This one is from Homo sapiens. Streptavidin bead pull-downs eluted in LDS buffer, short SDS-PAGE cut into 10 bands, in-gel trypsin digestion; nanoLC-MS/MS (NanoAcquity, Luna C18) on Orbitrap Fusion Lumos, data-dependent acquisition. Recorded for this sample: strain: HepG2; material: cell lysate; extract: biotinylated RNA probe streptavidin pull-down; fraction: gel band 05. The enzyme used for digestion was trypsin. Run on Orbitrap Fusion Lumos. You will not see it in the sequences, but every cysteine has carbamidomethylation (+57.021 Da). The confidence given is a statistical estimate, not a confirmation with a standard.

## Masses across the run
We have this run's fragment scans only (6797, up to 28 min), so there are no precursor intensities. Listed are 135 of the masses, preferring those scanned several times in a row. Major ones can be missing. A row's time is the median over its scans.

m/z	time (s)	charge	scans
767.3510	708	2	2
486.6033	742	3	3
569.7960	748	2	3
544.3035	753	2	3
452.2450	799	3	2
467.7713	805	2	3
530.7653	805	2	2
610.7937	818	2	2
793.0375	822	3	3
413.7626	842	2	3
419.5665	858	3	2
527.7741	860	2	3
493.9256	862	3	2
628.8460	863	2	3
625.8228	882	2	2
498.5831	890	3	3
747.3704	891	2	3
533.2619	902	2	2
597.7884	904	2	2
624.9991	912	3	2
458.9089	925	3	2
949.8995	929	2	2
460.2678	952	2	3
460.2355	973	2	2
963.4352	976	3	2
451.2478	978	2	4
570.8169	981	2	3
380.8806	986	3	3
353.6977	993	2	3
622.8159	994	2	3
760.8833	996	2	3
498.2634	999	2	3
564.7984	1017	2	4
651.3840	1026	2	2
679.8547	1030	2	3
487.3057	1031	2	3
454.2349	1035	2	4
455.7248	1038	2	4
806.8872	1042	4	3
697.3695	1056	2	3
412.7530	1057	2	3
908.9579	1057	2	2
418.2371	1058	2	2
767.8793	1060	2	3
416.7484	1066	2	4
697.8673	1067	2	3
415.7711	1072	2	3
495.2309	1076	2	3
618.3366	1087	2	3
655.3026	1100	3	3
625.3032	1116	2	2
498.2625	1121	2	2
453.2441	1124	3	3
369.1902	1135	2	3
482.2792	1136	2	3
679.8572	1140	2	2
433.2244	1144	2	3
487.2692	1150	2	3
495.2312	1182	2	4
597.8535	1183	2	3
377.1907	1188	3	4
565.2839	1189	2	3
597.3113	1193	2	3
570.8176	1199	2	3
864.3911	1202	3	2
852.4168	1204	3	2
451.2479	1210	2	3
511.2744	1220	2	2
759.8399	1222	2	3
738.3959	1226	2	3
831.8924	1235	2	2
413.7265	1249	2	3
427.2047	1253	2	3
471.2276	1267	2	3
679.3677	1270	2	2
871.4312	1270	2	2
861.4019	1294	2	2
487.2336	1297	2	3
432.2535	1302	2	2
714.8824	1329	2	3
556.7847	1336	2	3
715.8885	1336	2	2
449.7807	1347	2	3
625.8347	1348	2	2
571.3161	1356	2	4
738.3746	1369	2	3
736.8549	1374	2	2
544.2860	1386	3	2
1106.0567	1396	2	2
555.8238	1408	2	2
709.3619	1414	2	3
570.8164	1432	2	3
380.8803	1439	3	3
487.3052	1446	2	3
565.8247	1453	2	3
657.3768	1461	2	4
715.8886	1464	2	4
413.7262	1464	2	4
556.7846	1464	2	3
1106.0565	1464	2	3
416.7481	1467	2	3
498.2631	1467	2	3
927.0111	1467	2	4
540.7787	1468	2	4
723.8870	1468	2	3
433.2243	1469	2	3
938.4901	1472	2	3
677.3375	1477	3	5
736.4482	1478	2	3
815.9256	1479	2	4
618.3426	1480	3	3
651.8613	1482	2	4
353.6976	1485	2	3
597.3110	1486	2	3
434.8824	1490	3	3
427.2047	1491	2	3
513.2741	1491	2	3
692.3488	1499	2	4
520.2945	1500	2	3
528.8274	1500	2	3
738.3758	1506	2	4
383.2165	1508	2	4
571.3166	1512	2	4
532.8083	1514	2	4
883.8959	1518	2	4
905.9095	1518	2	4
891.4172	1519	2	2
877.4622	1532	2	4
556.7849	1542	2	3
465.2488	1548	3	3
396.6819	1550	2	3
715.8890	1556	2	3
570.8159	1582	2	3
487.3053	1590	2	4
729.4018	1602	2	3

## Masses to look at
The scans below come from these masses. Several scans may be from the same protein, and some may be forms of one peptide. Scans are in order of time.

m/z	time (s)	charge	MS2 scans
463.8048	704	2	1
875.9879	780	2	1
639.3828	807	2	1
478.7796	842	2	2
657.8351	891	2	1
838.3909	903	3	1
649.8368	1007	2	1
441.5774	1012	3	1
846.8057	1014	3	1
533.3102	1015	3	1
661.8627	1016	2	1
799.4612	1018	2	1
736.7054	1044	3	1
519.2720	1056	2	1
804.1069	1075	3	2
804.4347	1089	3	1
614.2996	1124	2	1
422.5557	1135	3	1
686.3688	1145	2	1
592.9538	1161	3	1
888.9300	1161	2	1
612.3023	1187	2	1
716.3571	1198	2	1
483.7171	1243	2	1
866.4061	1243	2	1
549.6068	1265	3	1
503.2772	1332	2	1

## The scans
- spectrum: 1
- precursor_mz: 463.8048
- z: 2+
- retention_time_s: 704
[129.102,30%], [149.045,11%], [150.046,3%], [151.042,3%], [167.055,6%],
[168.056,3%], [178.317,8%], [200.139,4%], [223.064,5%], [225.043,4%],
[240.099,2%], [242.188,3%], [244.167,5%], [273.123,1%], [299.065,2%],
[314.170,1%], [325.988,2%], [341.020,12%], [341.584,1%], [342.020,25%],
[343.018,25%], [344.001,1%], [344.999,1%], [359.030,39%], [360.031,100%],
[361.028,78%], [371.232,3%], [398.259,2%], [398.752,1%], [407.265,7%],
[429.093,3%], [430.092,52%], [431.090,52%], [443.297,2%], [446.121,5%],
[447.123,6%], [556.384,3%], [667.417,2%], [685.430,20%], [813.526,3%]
Top hit: IKEIAKPK
Confidence in the match: 0.90
Protein: Prolyl 4-hydroxylase subunit alpha-2 (P4HA2, O15460)
Ion assignments: 129.102 y1-H2O, 685.430 y6, 407.265 y7 2+, 244.167 y2, 242.188 b2, 813.526 y7, 371.232 b3, 556.384 y5, 443.297 y4, 667.417 y6-H2O, 398.259 y7-H2O 2+, 398.752 y7-NH3 2+

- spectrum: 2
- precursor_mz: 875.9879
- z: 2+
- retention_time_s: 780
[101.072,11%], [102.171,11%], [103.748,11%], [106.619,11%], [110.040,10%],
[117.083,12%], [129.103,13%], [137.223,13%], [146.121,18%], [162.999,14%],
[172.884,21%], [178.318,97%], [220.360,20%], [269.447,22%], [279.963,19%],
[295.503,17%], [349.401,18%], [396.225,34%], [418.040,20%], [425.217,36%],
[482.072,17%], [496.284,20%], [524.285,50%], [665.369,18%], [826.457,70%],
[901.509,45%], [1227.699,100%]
Top hit: VPQAQPTKPALKSEEK
Confidence in the match: 0.90
Protein: Double-stranded RNA-binding protein Staufen homolog 1 (STAU1, O95793)
Ion assignments: 1227.699 y11, 826.457 y15 2+, 524.285 b5, 901.509 y8, 425.217 int PQAQ, 396.225 b4, 129.103 y1-H2O, 101.072 Q immonium

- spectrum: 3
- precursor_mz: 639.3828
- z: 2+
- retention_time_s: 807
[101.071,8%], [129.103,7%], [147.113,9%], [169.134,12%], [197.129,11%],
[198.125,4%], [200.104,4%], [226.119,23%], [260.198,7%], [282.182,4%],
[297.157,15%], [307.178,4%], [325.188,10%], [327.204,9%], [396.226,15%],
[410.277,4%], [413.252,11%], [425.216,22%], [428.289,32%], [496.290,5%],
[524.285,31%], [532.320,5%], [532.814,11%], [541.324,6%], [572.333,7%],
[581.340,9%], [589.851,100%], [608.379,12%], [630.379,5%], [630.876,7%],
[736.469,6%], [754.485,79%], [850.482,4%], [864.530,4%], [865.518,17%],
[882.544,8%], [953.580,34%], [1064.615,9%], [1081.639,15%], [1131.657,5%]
Relative to scan 2, this peptide measures about 473.21 Da lighter. Shared peaks include that scan's b4 and b5. Shifted by that mass, divided by the ion's charge: scan 2's y8 to 428.289 (y4 here), y11 to 754.485 (y7 here), y15 2+ to 589.851 (y11 2+ here).
Top hit: VPQAQPTKPALK
Confidence in the match: 0.99
Protein: Double-stranded RNA-binding protein Staufen homolog 1 (STAU1, O95793)
Ion assignments: 589.851 y11 2+, 754.485 y7, 953.580 y9, 428.289 y4, 524.285 b5, 226.119 int PQ, 425.216 int PQAQ, 865.518 y8-NH3, 1081.639 y10, 396.226 b4, 297.157 int PQA, 608.379 int PTKPAL, 169.134 a2, 532.814 y10-NH3 2+, 197.129 b2, 325.188 b3, 327.204 int PTK, 1064.615 y10-NH3, 147.113 y1, 581.340 y11-NH3 2+, 882.544 y8, 101.071 Q immonium, 260.198 y2, 630.876 precursor-NH3 2+, 129.103 y1-H2O, 541.324 y10 2+, 736.469 y7-H2O, 496.290 a5, 630.379 precursor-H2O 2+, 532.320 y10-H2O 2+, 1131.657 b11, 864.530 y8-H2O, 198.125 int PQ-CO, 200.104 int QA, 850.482 b8, 410.277 y4-H2O, 307.178 b3-H2O, 282.182 int PAL

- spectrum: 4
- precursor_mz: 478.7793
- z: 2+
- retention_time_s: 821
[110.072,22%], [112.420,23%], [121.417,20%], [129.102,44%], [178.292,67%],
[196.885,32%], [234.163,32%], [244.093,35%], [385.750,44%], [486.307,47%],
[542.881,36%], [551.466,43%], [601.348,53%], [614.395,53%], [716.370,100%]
Top hit: GEGVKLTPR
Confidence in the match: 0.99
Protein: Prolyl 4-hydroxylase subunit alpha-2 (P4HA2, O15460)
Ion assignments: 614.395 y5, 486.307 y4, 385.750 y7 2+, 244.093 b3

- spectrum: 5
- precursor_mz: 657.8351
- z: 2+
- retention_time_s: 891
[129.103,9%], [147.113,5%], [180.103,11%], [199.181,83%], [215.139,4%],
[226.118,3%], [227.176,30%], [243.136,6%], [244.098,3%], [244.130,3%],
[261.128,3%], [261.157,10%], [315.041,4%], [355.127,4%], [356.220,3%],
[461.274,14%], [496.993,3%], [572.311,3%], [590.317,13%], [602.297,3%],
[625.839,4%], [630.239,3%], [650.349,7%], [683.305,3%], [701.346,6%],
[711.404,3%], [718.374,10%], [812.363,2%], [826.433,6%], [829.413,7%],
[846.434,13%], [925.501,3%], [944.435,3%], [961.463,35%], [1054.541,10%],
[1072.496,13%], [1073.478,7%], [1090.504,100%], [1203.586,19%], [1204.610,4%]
Top hit: IM[+15.9949]EVDYSVSKK
Confidence in the match: 0.90
Protein: Insulin-like growth factor 2 mRNA-binding protein 2 (IGF2BP2, Q9Y6M1)
Ion assignments: 1054.541 y9, 129.103 y1-H2O, 826.433 y7, 147.113 y1, 625.839 precursor-CH4SO 2+, 261.128 b2, 711.404 y6, 925.501 y8

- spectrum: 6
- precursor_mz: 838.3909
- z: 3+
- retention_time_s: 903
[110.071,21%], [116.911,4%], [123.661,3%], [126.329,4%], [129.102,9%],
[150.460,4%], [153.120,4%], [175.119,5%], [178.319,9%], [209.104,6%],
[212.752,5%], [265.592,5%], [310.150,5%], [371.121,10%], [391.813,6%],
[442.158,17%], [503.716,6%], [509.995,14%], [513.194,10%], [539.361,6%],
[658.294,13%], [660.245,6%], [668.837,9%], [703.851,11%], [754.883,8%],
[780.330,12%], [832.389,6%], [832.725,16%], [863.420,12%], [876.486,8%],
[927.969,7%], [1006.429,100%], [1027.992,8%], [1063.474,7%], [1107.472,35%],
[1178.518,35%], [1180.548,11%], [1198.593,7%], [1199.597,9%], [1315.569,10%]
Top hit: EN[+0.9840]SGAAEKPVTIHATPEGTSEACR
Confidence in the match: 0.85
Protein: Insulin-like growth factor 2 mRNA-binding protein 2 (IGF2BP2, Q9Y6M1)
Ion assignments: 1006.429 y9, 1107.472 y10, 1178.518 y11, 110.071 H immonium, 442.158 b5-H2O, 832.725 precursor-NH3 3+, 658.294 y12 2+, 780.330 y7, 863.420 y16 2+, 703.851 b14 2+, 513.194 b6-H2O, 1315.569 y12, 371.121 b4-H2O, 1199.597 b12 iso1, 1198.593 b12, 209.104 int HA, 832.389 precursor-H2O 3+, 660.245 b7, 503.716 y9 2+, 310.150 int HAT, 175.119 y1

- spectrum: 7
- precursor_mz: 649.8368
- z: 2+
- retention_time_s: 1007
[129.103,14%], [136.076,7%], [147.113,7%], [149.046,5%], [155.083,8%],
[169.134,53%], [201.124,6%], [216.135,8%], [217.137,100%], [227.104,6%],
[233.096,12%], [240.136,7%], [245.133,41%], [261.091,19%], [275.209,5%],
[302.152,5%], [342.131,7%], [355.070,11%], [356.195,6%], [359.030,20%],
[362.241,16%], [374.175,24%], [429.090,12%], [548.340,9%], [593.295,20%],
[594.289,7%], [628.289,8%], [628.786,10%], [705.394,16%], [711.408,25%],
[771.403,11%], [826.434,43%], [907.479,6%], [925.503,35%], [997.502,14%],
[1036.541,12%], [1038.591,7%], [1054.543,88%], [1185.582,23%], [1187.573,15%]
Against scan 5, the neutral mass is about 16.00 Da lighter. Shared peaks include scan 5's y1, y6, y7, y8 and y9. Shifted by that mass: scan 5's b2 to 245.133.
Top hit: IMEVDYSVSKK
Confidence in the match: 0.99
Protein: Insulin-like growth factor 2 mRNA-binding protein 2 (IGF2BP2, Q9Y6M1)
Ion assignments: 217.137 a2, 1054.543 y9, 826.434 y7, 245.133 b2, 925.503 y8, 711.408 y6, 374.175 b3, 1185.582 y10, 593.295 y10 2+, 261.091 int ME, 362.241 y3, 129.103 y1-H2O, 1036.541 y9-H2O, 233.096 int ME-CO, 548.340 y5, 216.135 int SK, 147.113 y1, 136.076 Y immonium, 275.209 y2

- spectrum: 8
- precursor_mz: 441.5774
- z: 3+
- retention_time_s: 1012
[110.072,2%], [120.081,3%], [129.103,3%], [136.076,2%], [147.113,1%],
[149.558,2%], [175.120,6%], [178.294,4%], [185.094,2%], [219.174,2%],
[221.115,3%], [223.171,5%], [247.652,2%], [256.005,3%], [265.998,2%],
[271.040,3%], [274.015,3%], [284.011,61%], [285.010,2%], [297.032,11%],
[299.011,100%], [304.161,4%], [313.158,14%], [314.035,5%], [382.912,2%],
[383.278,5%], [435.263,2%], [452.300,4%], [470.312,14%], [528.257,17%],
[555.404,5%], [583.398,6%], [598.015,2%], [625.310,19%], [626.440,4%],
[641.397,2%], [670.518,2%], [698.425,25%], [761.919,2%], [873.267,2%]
Top hit: RLLSLDPSHER
Confidence in the match: 0.99
Protein: Prolyl 4-hydroxylase subunit alpha-2 (P4HA2, O15460)
Ion assignments: 698.425 b6, 625.310 y5, 528.257 y4, 313.158 y5 2+, 470.312 b4, 583.398 b5, 175.120 y1, 555.404 a5, 383.278 b3, 452.300 b4-H2O, 304.161 y2, 221.115 y3 2+, 110.072 H immonium

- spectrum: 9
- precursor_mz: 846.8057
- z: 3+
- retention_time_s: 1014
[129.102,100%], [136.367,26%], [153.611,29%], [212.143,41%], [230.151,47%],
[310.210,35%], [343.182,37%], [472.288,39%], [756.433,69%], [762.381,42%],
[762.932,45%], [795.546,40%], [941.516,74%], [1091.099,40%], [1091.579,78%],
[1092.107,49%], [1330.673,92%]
Top hit: KTKPIVKPQTSPEYGQGINPISR
Confidence in the match: 0.90
Protein: Double-stranded RNA-binding protein Staufen homolog 1 (STAU1, O95793)
Ion assignments: 1330.673 y12, 941.516 y9, 756.433 y7, 230.151 b2, 795.546 b7, 472.288 y4, 310.210 int PIV

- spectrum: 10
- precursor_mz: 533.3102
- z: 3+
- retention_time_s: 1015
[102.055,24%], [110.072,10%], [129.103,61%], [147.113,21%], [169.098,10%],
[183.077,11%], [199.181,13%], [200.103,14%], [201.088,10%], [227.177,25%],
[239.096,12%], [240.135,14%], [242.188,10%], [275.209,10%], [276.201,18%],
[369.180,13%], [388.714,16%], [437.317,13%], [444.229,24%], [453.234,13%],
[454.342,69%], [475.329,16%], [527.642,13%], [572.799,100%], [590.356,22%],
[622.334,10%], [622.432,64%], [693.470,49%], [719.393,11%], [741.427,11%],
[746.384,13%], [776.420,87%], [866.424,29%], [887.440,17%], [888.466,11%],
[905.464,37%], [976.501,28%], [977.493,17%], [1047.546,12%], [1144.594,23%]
Top hit: KLLVPAAEGEDSLKK
Confidence in the match: 0.99
Protein: KH domain-containing RNA-binding protein QKI (QKI, Q96PU8)
Ion assignments: 572.799 y11 2+, 776.420 y7, 454.342 b4, 622.432 b6, 129.103 y1-H2O, 693.470 b7, 905.464 y8, 976.501 y9, 227.177 int LL, 102.055 E immonium, 444.229 y8-H2O 2+, 1144.594 y11, 590.356 y5, 147.113 y1, 276.201 b5 2+, 388.714 y7 2+, 475.329 y4, 240.135 int PAA, 527.642 precursor-NH3 3+, 369.180 int PAAE, 437.317 b4-NH3, 199.181 int LL-CO, 453.234 y8 2+, 1047.546 y10, 183.077 int AE-H2O, 719.393 y6, 275.209 y2, 622.334 y12 2+, 169.098 int PA, 242.188 b2, 201.088 int AE

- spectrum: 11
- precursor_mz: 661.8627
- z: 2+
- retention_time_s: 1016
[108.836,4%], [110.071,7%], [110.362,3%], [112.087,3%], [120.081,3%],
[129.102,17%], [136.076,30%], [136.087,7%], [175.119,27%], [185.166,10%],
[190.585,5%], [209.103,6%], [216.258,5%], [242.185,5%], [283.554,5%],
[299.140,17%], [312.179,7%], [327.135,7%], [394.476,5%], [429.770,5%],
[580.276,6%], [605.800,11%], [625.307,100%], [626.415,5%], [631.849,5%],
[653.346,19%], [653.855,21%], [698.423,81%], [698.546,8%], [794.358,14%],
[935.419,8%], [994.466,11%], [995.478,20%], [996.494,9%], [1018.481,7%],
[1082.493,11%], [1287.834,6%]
The same neutral mass as scan 8, in a different charge state and at about the same time. Shared peaks include that scan's b6, y1 and y5.
Top hit: RLLSLDPSHER
Confidence in the match: 0.60
Protein: Prolyl 4-hydroxylase subunit alpha-2 (P4HA2, O15460), if the peptide is right
Ion assignments: 625.307 y5, 698.423 b6, 175.119 y1, 653.346 precursor-NH3 2+, 110.071 H immonium, 112.087 R-NH3 immonium

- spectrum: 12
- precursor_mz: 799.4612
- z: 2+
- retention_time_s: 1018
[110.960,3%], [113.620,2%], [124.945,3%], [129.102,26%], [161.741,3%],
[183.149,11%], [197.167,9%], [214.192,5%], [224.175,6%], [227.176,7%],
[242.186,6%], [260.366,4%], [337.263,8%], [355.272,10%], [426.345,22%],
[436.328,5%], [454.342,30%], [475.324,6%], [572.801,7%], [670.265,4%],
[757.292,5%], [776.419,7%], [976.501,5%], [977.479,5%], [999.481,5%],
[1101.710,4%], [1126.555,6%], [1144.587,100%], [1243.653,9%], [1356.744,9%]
The same neutral mass as scan 10, in a different charge state and at about the same time. The peaks in common include scan 10's b2, b4, y4, y7, y9, y11 and y11 2+.
Top hit: KLLVPAAEGEDSLKK
Confidence in the match: 0.90
Protein: KH domain-containing RNA-binding protein QKI (QKI, Q96PU8)
Ion assignments: 1144.587 y11, 454.342 b4, 129.102 y1-H2O, 426.345 a4, 355.272 b3, 1356.744 y13, 1243.653 y12, 337.263 b3-H2O, 572.801 y11 2+, 776.419 y7, 227.176 int LL, 242.186 b2, 475.324 y4, 224.175 b2-H2O, 976.501 y9, 436.328 b4-H2O, 214.192 a2

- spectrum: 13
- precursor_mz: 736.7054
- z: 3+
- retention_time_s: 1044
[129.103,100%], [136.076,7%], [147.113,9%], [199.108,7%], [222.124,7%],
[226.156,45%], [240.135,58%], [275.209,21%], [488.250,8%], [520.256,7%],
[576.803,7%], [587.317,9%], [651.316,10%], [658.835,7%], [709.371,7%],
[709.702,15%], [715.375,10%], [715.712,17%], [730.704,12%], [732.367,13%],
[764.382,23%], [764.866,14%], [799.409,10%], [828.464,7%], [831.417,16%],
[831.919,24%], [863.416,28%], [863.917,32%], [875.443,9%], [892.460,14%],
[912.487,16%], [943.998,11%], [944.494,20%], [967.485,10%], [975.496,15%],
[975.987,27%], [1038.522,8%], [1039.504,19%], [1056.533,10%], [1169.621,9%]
Top hit: EKPKPTPDYLM[+15.9949]QLM[+15.9949]NDKK
Confidence in the match: 0.99
Protein: KH domain-containing RNA-binding protein QKI (QKI, Q96PU8)
Ion assignments: 129.103 y1-H2O, 240.135 b2-H2O, 226.156 int KP, 863.917 y14 2+ iso1, 863.416 y14 2+, 975.987 y16 2+, 831.919 y14-CH4SO 2+ iso1, 275.209 y2, 1039.504 y8, 715.712 precursor-CH4SO 3+ iso1, 831.417 y14-CH4SO 2+, 975.496 y8-CH4SO, 892.460 y7, 730.704 precursor-H2O 3+, 715.375 precursor-CH4SO 3+, 1056.533 b9, 967.485 y16-NH3 2+, 651.316 y5, 147.113 y1, 1169.621 b10, 875.443 y7-NH3, 587.317 y5-CH4SO, 1038.522 b9-H2O, 488.250 y8-CH4SO 2+, 576.803 b10-NH3 2+, 199.108 int PT, 828.464 y7-CH4SO, 658.835 b11 2+, 520.256 y8 2+, 136.076 Y immonium

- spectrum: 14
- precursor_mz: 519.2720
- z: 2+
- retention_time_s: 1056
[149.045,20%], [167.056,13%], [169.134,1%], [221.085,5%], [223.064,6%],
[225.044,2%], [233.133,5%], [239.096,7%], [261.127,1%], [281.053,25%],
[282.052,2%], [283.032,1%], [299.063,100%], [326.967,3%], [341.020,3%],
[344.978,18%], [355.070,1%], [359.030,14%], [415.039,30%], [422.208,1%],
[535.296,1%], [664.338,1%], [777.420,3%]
Top hit: M[+15.9949]ILEIM[+15.9949]QK
Confidence in the match: 0.90
Protein: Insulin-like growth factor 2 mRNA-binding protein 2 (IGF2BP2, Q9Y6M1)
Ion assignments: 233.133 a2, 777.420 y6, 664.338 y5, 535.296 y4, 261.127 b2, 422.208 y3

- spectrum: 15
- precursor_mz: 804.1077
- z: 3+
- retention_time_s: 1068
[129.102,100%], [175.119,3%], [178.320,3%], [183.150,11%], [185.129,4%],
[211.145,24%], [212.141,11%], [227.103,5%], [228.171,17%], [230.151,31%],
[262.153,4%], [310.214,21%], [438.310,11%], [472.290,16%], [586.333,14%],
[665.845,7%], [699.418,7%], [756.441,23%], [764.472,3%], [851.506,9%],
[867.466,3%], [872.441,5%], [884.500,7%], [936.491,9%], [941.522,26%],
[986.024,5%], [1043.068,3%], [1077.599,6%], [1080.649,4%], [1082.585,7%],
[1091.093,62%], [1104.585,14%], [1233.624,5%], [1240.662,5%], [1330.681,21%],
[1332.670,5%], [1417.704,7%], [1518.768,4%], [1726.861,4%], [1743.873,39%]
Relative to scan 9, this peptide measures about 128.09 Da lighter. Shared peaks include scan 9's y4, y7, y9 and y12.
Top hit: TKPIVKPQTSPEYGQGINPISR
Confidence in the match: 0.98
Protein: Double-stranded RNA-binding protein Staufen homolog 1 (STAU1, O95793)
Ion assignments: 1091.093 y20 2+, 1743.873 y16, 230.151 b2, 941.522 y9, 211.145 int PI, 756.441 y7, 1330.681 y12, 310.214 int PIV, 228.171 int VK, 472.290 y4, 1104.585 y10, 586.333 y5, 183.150 int PI-CO, 438.310 int KPIV, 212.141 b2-H2O, 936.491 y17 2+, 1417.704 y13, 665.845 y12 2+, 884.500 y8, 699.418 y6, 1082.585 y20-NH3 2+, 227.103 int PE, 986.024 y18 2+, 872.441 y16 2+, 1233.624 y11, 262.153 y2, 1518.768 y14, 1080.649 b10, 1726.861 y16-NH3, 867.466 y8-NH3, 175.119 y1

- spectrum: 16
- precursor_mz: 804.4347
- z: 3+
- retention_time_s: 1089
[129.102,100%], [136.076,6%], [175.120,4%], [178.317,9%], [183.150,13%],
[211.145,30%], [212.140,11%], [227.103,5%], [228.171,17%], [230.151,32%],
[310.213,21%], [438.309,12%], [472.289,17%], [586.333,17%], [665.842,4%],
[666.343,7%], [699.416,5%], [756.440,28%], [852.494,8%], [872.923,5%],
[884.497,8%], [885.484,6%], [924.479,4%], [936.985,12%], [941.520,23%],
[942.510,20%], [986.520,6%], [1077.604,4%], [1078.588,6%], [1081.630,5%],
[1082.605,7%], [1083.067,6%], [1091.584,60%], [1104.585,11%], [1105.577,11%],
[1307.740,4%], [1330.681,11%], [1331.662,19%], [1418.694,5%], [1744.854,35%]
Compared with scan 15, this peptide measures about 0.98 Da heavier. Shared peaks include that scan's y5, y6, y7, y8, y9, y10, y12 and y12 2+. Shifted by that mass, divided by the ion's charge: that scan's b10 to 1081.630, y16 to 1744.854, y17 2+ to 936.985, y18 2+ to 986.520, y20 2+ to 1091.584.
Top hit: TKPIVKPQ[+0.9840]TSPEYGQGINPISR
Confidence in the match: 0.85
Protein: Double-stranded RNA-binding protein Staufen homolog 1 (STAU1, O95793)
Ion assignments: 1091.584 y20 2+, 1744.854 y16, 230.151 b2, 211.145 int PI, 756.440 y7, 941.520 y9, 310.213 int PIV, 472.289 y4, 228.171 int VK, 586.333 y5, 183.150 int PI-CO, 438.309 int KPIV, 936.985 y17 2+, 1104.585 y10, 1330.681 y12, 212.140 b2-H2O, 884.497 y8, 666.343 y12 2+ iso1, 136.076 Y immonium, 1083.067 y20-NH3 2+, 986.520 y18 2+, 227.103 int PQ[+0.9840], 1081.630 b10, 699.416 y6, 665.842 y12 2+, 175.120 y1

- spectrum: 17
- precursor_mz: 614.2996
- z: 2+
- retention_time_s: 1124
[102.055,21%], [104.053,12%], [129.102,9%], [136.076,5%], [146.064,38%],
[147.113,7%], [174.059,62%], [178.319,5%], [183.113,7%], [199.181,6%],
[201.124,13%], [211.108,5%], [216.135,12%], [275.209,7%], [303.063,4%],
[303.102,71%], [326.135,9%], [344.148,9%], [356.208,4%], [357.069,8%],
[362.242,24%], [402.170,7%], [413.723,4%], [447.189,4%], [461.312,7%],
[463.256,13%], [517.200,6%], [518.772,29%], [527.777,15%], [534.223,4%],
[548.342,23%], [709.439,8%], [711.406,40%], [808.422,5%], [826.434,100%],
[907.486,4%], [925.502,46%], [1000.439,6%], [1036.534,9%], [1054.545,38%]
Compared with scan 7, this peptide measures about 71.07 Da lighter. Shared peaks include that scan's y1, y2, y3, y5, y6, y7, y8 and y9. Moved by the same mass: that scan's b2 to 174.059 (b1 here), b3 to 303.102 (b2 here).
Top hit: [+42.0106]-MEVDYSVSKK
Confidence in the match: 0.99
Protein: Insulin-like growth factor 2 mRNA-binding protein 2 (IGF2BP2, Q9Y6M1)
Ion assignments: 826.434 y7, 303.102 b2, 174.059 b1, 925.502 y8, 711.406 y6, 1054.545 y9, 146.064 a1, 518.772 y9-H2O 2+, 362.242 y3, 548.342 y5, 102.055 E immonium, 527.777 y9 2+, 463.256 y8 2+, 104.053 M immonium, 216.135 int SK, 129.102 y1-H2O, 1036.534 y9-H2O, 326.135 int EVD-H2O, 344.148 int EVD, 461.312 y4, 275.209 y2, 147.113 y1, 402.170 b3, 517.200 b4, 136.076 Y immonium, 808.422 y7-H2O, 413.723 y7 2+, 356.208 y6 2+, 907.486 y8-H2O

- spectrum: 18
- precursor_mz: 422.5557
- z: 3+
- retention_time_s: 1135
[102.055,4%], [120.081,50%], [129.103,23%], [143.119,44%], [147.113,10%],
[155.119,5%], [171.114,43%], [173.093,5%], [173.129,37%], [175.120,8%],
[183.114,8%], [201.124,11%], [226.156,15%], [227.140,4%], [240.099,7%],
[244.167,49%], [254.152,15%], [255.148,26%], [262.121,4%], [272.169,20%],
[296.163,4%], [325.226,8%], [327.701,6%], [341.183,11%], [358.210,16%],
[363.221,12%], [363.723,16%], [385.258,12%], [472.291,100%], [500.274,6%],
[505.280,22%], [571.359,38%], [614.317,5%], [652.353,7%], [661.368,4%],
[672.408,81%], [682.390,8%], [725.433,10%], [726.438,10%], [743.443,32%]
Top hit: LKEENFFNPK
Confidence in the match: 0.99
Protein: Insulin-like growth factor 2 mRNA-binding protein 2 (IGF2BP2, Q9Y6M1)
Ion assignments: 120.081 F immonium, 244.167 y2, 129.103 y1-H2O, 505.280 y4, 358.210 y3, 226.156 y2-H2O, 341.183 y3-NH3, 147.113 y1, 652.353 y5, 500.274 b4, 614.317 b5, 227.140 y2-NH3, 102.055 E immonium
Another precursor seems to contribute: VATVSLPR, 2+, precursor 421.76. Ions: 171.114 b2, 175.120 y1, 385.258 y3, 472.291 y4, 571.359 y5, 672.408 y6, 743.443 y7

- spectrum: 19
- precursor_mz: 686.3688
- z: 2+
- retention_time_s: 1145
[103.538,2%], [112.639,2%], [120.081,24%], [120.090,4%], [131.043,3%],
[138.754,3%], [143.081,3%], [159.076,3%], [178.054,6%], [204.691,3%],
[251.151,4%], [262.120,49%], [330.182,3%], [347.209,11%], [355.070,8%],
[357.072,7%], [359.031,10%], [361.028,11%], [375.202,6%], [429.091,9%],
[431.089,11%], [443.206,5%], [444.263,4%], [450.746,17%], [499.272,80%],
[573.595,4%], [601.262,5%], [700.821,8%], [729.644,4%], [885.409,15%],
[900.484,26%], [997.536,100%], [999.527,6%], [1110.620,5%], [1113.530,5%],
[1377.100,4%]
Top hit: GGFLPPEEIKER
Confidence in the match: 0.90
Protein: 5'-3' exoribonuclease 2 (XRN2, Q9H0D6)
Ion assignments: 997.536 y8, 499.272 y8 2+, 262.120 b3, 900.484 y7, 120.081 F immonium, 450.746 y7 2+, 347.209 a4, 375.202 b4, 1110.620 y9

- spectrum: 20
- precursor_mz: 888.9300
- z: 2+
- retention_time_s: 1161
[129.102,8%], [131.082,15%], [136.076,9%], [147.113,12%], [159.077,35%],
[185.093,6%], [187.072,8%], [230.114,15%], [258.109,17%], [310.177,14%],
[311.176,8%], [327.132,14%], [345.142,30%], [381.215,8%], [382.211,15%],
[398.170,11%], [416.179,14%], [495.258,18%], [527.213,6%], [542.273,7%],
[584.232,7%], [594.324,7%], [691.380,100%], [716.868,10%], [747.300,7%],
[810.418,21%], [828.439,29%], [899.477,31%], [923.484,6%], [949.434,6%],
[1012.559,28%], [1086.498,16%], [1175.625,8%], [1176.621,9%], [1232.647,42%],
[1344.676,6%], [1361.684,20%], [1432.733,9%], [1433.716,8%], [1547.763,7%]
Top hit: SAADAEGYLAHPVNAYK
Confidence in the match: 0.99
Protein: Prolyl 4-hydroxylase subunit alpha-2 (P4HA2, O15460)
Ion assignments: 691.380 y6, 1232.647 y11, 159.077 b2, 899.477 y8, 345.142 b4, 828.439 y7, 1012.559 y9, 1361.684 y12, 495.258 y4, 258.109 int AAD, 1086.498 b11, 382.211 int PVNA, 230.114 b3, 131.082 a2, 327.132 b4-H2O, 310.177 y2, 416.179 b5, 147.113 y1, 398.170 b5-H2O, 716.868 y13 2+, 1176.621 y10 iso1, 136.076 Y immonium, 1432.733 y13, 1175.625 y10, 129.102 y1-H2O, 381.215 y3, 187.072 int AD, 747.300 b8-H2O, 584.232 b7-H2O, 1547.763 y14, 594.324 y5, 527.213 b6-H2O, 949.434 b10

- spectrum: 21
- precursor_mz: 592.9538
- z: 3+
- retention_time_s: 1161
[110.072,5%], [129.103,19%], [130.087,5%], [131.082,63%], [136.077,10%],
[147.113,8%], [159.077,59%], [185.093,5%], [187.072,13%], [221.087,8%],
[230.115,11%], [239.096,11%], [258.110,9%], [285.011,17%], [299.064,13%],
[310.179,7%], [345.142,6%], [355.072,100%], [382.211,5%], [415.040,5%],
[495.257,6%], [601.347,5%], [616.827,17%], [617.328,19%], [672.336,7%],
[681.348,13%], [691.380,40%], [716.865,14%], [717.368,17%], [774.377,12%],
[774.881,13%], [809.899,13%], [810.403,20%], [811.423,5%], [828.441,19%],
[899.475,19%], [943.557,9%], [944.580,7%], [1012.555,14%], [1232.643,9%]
The same neutral mass as scan 20, in a different charge state and at about the same time. Shared peaks include that scan's y2, y4, y6, y7, y8, y9, y11 and y13 2+.
Top hit: SAADAEGYLAHPVNAYK
Confidence in the match: 0.99
Protein: Prolyl 4-hydroxylase subunit alpha-2 (P4HA2, O15460)
Ion assignments: 131.082 a2, 159.077 b2, 691.380 y6, 810.403 y15 2+ iso1, 828.441 y7, 899.475 y8, 129.103 y1-H2O, 617.328 y11 2+ iso1, 717.368 y13 2+ iso1, 616.827 y11 2+, 1012.555 y9, 716.865 y13 2+, 187.072 int AD, 774.881 y14 2+ iso1, 681.348 y12 2+, 809.899 y15 2+, 774.377 y14 2+, 230.115 b3, 136.077 Y immonium, 258.110 int AAD, 1232.643 y11, 147.113 y1, 672.336 y12-H2O 2+, 310.179 y2, 495.257 y4, 345.142 b4, 130.087 y1-NH3, 811.423 y7-NH3, 382.211 int PVNA, 110.072 H immonium

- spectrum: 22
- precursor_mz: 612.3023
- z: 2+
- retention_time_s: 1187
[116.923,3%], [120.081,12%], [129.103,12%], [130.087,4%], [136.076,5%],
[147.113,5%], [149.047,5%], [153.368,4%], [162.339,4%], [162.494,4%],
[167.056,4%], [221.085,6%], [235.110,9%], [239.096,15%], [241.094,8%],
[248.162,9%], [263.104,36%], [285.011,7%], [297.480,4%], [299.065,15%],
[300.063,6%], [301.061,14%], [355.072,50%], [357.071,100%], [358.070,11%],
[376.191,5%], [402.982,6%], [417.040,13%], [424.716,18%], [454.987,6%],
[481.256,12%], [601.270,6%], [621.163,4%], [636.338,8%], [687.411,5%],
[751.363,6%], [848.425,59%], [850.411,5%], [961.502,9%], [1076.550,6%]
Top hit: FDLPDMKETK
Confidence in the match: 0.99
Protein: Interferon-induced, double-stranded RNA-activated protein kinase (EIF2AK2, P19525)
Ion assignments: 848.425 y7, 263.104 b2, 424.716 y7 2+, 481.256 y8 2+, 120.081 F immonium, 129.103 y1-H2O, 961.502 y8, 248.162 y2, 235.110 a2, 636.338 y5, 601.270 int PDMKE, 1076.550 y9, 751.363 y6, 147.113 y1, 376.191 b3, 130.087 y1-NH3

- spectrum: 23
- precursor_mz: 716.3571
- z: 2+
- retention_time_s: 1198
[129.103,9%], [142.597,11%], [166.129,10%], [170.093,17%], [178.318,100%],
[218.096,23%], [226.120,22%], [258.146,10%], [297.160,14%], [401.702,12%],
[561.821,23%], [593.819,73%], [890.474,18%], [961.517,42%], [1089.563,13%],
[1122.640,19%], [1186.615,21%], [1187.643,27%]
Top hit: NMPQADAM[+15.9949]VLVAR
Confidence in the match: 0.90
Protein: Nuclear receptor coactivator 5 (NCOA5, Q9HCD5)
Ion assignments: 593.819 y11 2+, 961.517 y9, 218.096 a2, 226.120 int PQ, 1186.615 y11, 890.474 y8, 1089.563 y10

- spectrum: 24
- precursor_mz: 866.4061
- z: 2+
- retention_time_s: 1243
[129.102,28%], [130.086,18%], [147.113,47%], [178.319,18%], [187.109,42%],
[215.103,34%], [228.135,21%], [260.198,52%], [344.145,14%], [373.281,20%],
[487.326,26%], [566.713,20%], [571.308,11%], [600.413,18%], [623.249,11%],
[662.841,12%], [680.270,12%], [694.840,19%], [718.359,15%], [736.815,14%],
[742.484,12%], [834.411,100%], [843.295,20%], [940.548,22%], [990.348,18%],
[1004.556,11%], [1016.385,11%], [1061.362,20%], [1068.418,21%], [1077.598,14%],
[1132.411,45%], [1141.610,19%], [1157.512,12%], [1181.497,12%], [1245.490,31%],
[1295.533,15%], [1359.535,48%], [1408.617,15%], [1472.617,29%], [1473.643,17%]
Top hit: DVESCHDM[+15.9949]AALNILK
Confidence in the match: 0.99
Protein: Double-stranded RNA-binding protein Staufen homolog 1 (STAU1, O95793)
Ion assignments: 834.411 precursor-CH4SO 2+, 260.198 y2, 1359.535 b12, 147.113 y1, 1132.411 b10, 187.109 a2, 215.103 b2, 1245.490 b11, 1472.617 b13, 129.102 y1-H2O, 487.326 y4, 940.548 y9-CH4SO, 228.135 int LN, 843.295 b7, 373.281 y3, 566.713 b10 2+, 1061.362 b9, 1141.610 y10, 694.840 y12 2+, 130.086 y1-NH3, 600.413 y5, 1295.533 b12-CH4SO, 1408.617 b13-CH4SO, 344.145 b3, 736.815 b13 2+, 742.484 y7, 680.270 b12 2+, 1181.497 b11-CH4SO, 662.841 y12-CH4SO 2+, 623.249 b11 2+, 571.308 y10 2+, 1004.556 y9

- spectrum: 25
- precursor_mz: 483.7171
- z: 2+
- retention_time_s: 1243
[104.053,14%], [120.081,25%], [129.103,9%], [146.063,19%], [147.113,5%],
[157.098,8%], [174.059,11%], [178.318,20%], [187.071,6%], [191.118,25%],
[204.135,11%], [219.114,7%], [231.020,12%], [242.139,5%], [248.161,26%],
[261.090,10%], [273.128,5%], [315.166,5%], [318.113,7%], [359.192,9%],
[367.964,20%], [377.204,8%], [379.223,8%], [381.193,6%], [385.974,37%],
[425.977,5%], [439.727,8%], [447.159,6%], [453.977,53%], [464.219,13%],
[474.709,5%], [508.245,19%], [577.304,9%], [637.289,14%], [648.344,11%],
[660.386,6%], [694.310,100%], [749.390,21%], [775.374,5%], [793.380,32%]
Top hit: [+42.0106]-MVGEMETK
Confidence in the match: 0.99
Protein: KH domain-containing RNA-binding protein QKI (QKI, Q96PU8)
Ion assignments: 694.310 y6, 793.380 y7, 248.161 y2, 508.245 y4, 146.063 a1, 104.053 M immonium, 637.289 y5, 174.059 b1, 261.090 int EM, 129.103 y1-H2O, 359.192 y3-H2O, 377.204 y3, 157.098 int VG, 318.113 int GEM, 187.071 int GE, 474.709 precursor-H2O 2+, 273.128 b2, 775.374 y7-H2O, 147.113 y1

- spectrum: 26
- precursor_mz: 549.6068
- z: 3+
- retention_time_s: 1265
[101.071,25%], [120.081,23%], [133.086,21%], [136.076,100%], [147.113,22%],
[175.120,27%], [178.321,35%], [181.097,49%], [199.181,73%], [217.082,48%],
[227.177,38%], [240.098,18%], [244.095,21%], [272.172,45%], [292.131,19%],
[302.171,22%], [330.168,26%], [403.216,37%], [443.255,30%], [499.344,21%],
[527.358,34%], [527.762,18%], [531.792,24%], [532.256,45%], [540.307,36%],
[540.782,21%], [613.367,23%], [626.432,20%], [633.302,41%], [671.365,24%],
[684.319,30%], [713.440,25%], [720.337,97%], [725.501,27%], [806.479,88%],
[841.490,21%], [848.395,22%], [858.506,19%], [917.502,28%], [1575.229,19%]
Top hit: LLSELDQQSTEMPR
Confidence in the match: 0.99
Protein: Double-stranded RNA-binding protein Staufen homolog 1 (STAU1, O95793)
Ion assignments: 720.337 y6, 199.181 a2, 532.256 y4, 272.172 y2, 633.302 y5, 227.177 b2, 403.216 y3, 443.255 b4, 175.120 y1, 330.168 int LSE, 101.071 Q immonium, 671.365 b6, 848.395 y7

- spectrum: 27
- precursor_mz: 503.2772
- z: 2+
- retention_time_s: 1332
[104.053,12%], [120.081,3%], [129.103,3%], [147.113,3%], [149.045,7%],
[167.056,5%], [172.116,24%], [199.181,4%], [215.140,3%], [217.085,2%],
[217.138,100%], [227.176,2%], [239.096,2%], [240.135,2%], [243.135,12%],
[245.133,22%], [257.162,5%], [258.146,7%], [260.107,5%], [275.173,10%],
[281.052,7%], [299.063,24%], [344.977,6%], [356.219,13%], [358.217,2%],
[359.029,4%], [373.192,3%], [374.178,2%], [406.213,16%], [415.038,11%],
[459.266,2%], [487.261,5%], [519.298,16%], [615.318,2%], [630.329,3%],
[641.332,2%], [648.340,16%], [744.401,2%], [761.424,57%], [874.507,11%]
Top hit: MILEIMQK
Confidence in the match: 0.99
Protein: Insulin-like growth factor 2 mRNA-binding protein 2 (IGF2BP2, Q9Y6M1)
Ion assignments: 217.138 a2, 761.424 y6, 245.133 b2, 406.213 y3, 648.340 y5, 519.298 y4, 356.219 int ILE, 104.053 M immonium, 243.135 int LE, 874.507 y7, 275.173 y2, 258.146 y2-NH3, 260.107 int MQ, 257.162 y2-H2O, 487.261 b4, 199.181 int IL-CO, 147.113 y1, 215.140 int LE-CO, 630.329 y5-H2O, 373.192 int IMQ, 129.103 y1-H2O, 358.217 b3, 227.176 int IL, 744.401 y6-NH3, 374.178 int EIM, 459.266 a4

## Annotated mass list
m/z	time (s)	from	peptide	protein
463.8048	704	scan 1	IKEIAKPK	P4HA2
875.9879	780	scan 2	VPQAQPTKPALKSEEK	STAU1
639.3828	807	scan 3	VPQAQPTKPALK	STAU1
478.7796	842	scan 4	GEGVKLTPR	P4HA2
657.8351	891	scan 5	IM[+15.9949]EVDYSVSKK	IGF2BP2
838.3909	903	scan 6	EN[+0.9840]SGAAEKPVTIHATPEGTSEACR	IGF2BP2
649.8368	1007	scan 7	IMEVDYSVSKK	IGF2BP2
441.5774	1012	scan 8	RLLSLDPSHER	P4HA2
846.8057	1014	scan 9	KTKPIVKPQTSPEYGQGINPISR	STAU1
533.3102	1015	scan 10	KLLVPAAEGEDSLKK	QKI
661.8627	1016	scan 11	RLLSLDPSHER (uncertain)	P4HA2, if the peptide is right
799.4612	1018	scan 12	KLLVPAAEGEDSLKK	QKI
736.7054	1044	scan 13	EKPKPTPDYLM[+15.9949]QLM[+15.9949]NDKK	QKI
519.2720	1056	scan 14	M[+15.9949]ILEIM[+15.9949]QK	IGF2BP2
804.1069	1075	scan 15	TKPIVKPQTSPEYGQGINPISR	STAU1
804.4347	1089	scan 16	TKPIVKPQ[+0.9840]TSPEYGQGINPISR	STAU1
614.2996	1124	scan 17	[+42.0106]-MEVDYSVSKK	IGF2BP2
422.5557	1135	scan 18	LKEENFFNPK	IGF2BP2
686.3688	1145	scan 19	GGFLPPEEIKER	XRN2
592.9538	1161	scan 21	SAADAEGYLAHPVNAYK	P4HA2
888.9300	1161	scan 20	SAADAEGYLAHPVNAYK	P4HA2
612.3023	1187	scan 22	FDLPDMKETK	EIF2AK2
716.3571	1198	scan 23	NMPQADAM[+15.9949]VLVAR	NCOA5
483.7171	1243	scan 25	[+42.0106]-MVGEMETK	QKI
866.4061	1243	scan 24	DVESCHDM[+15.9949]AALNILK	STAU1
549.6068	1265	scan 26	LLSELDQQSTEMPR	STAU1
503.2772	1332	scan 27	MILEIMQK	IGF2BP2

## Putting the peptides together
- Scans 1, 4, 8, 20 and 21: 4 peptides of Prolyl 4-hydroxylase subunit alpha-2 (P4HA2, O15460). These scans cover residues 72-88, 232-242, 296-304 and 353-360 of its 535 residues. Scan 11 may belong here too.
- Scans 2, 3, 9, 15, 16, 24 and 26: 6 peptides of Double-stranded RNA-binding protein Staufen homolog 1 (STAU1, O95793). These scans cover residues 268-290, 356-371 and 537-565 of its 577 residues.
- Scans 5, 6, 7, 14, 17, 18 and 27: 5 peptides of Insulin-like growth factor 2 mRNA-binding protein 2 (IGF2BP2, Q9Y6M1). These scans cover residues 68-78, 233-264 and 496-505 of its 599 residues.
- Scans 10, 12, 13 and 25: 3 peptides of KH domain-containing RNA-binding protein QKI (QKI, Q96PU8). These scans cover residues 1-26 and 177-191 of its 341 residues.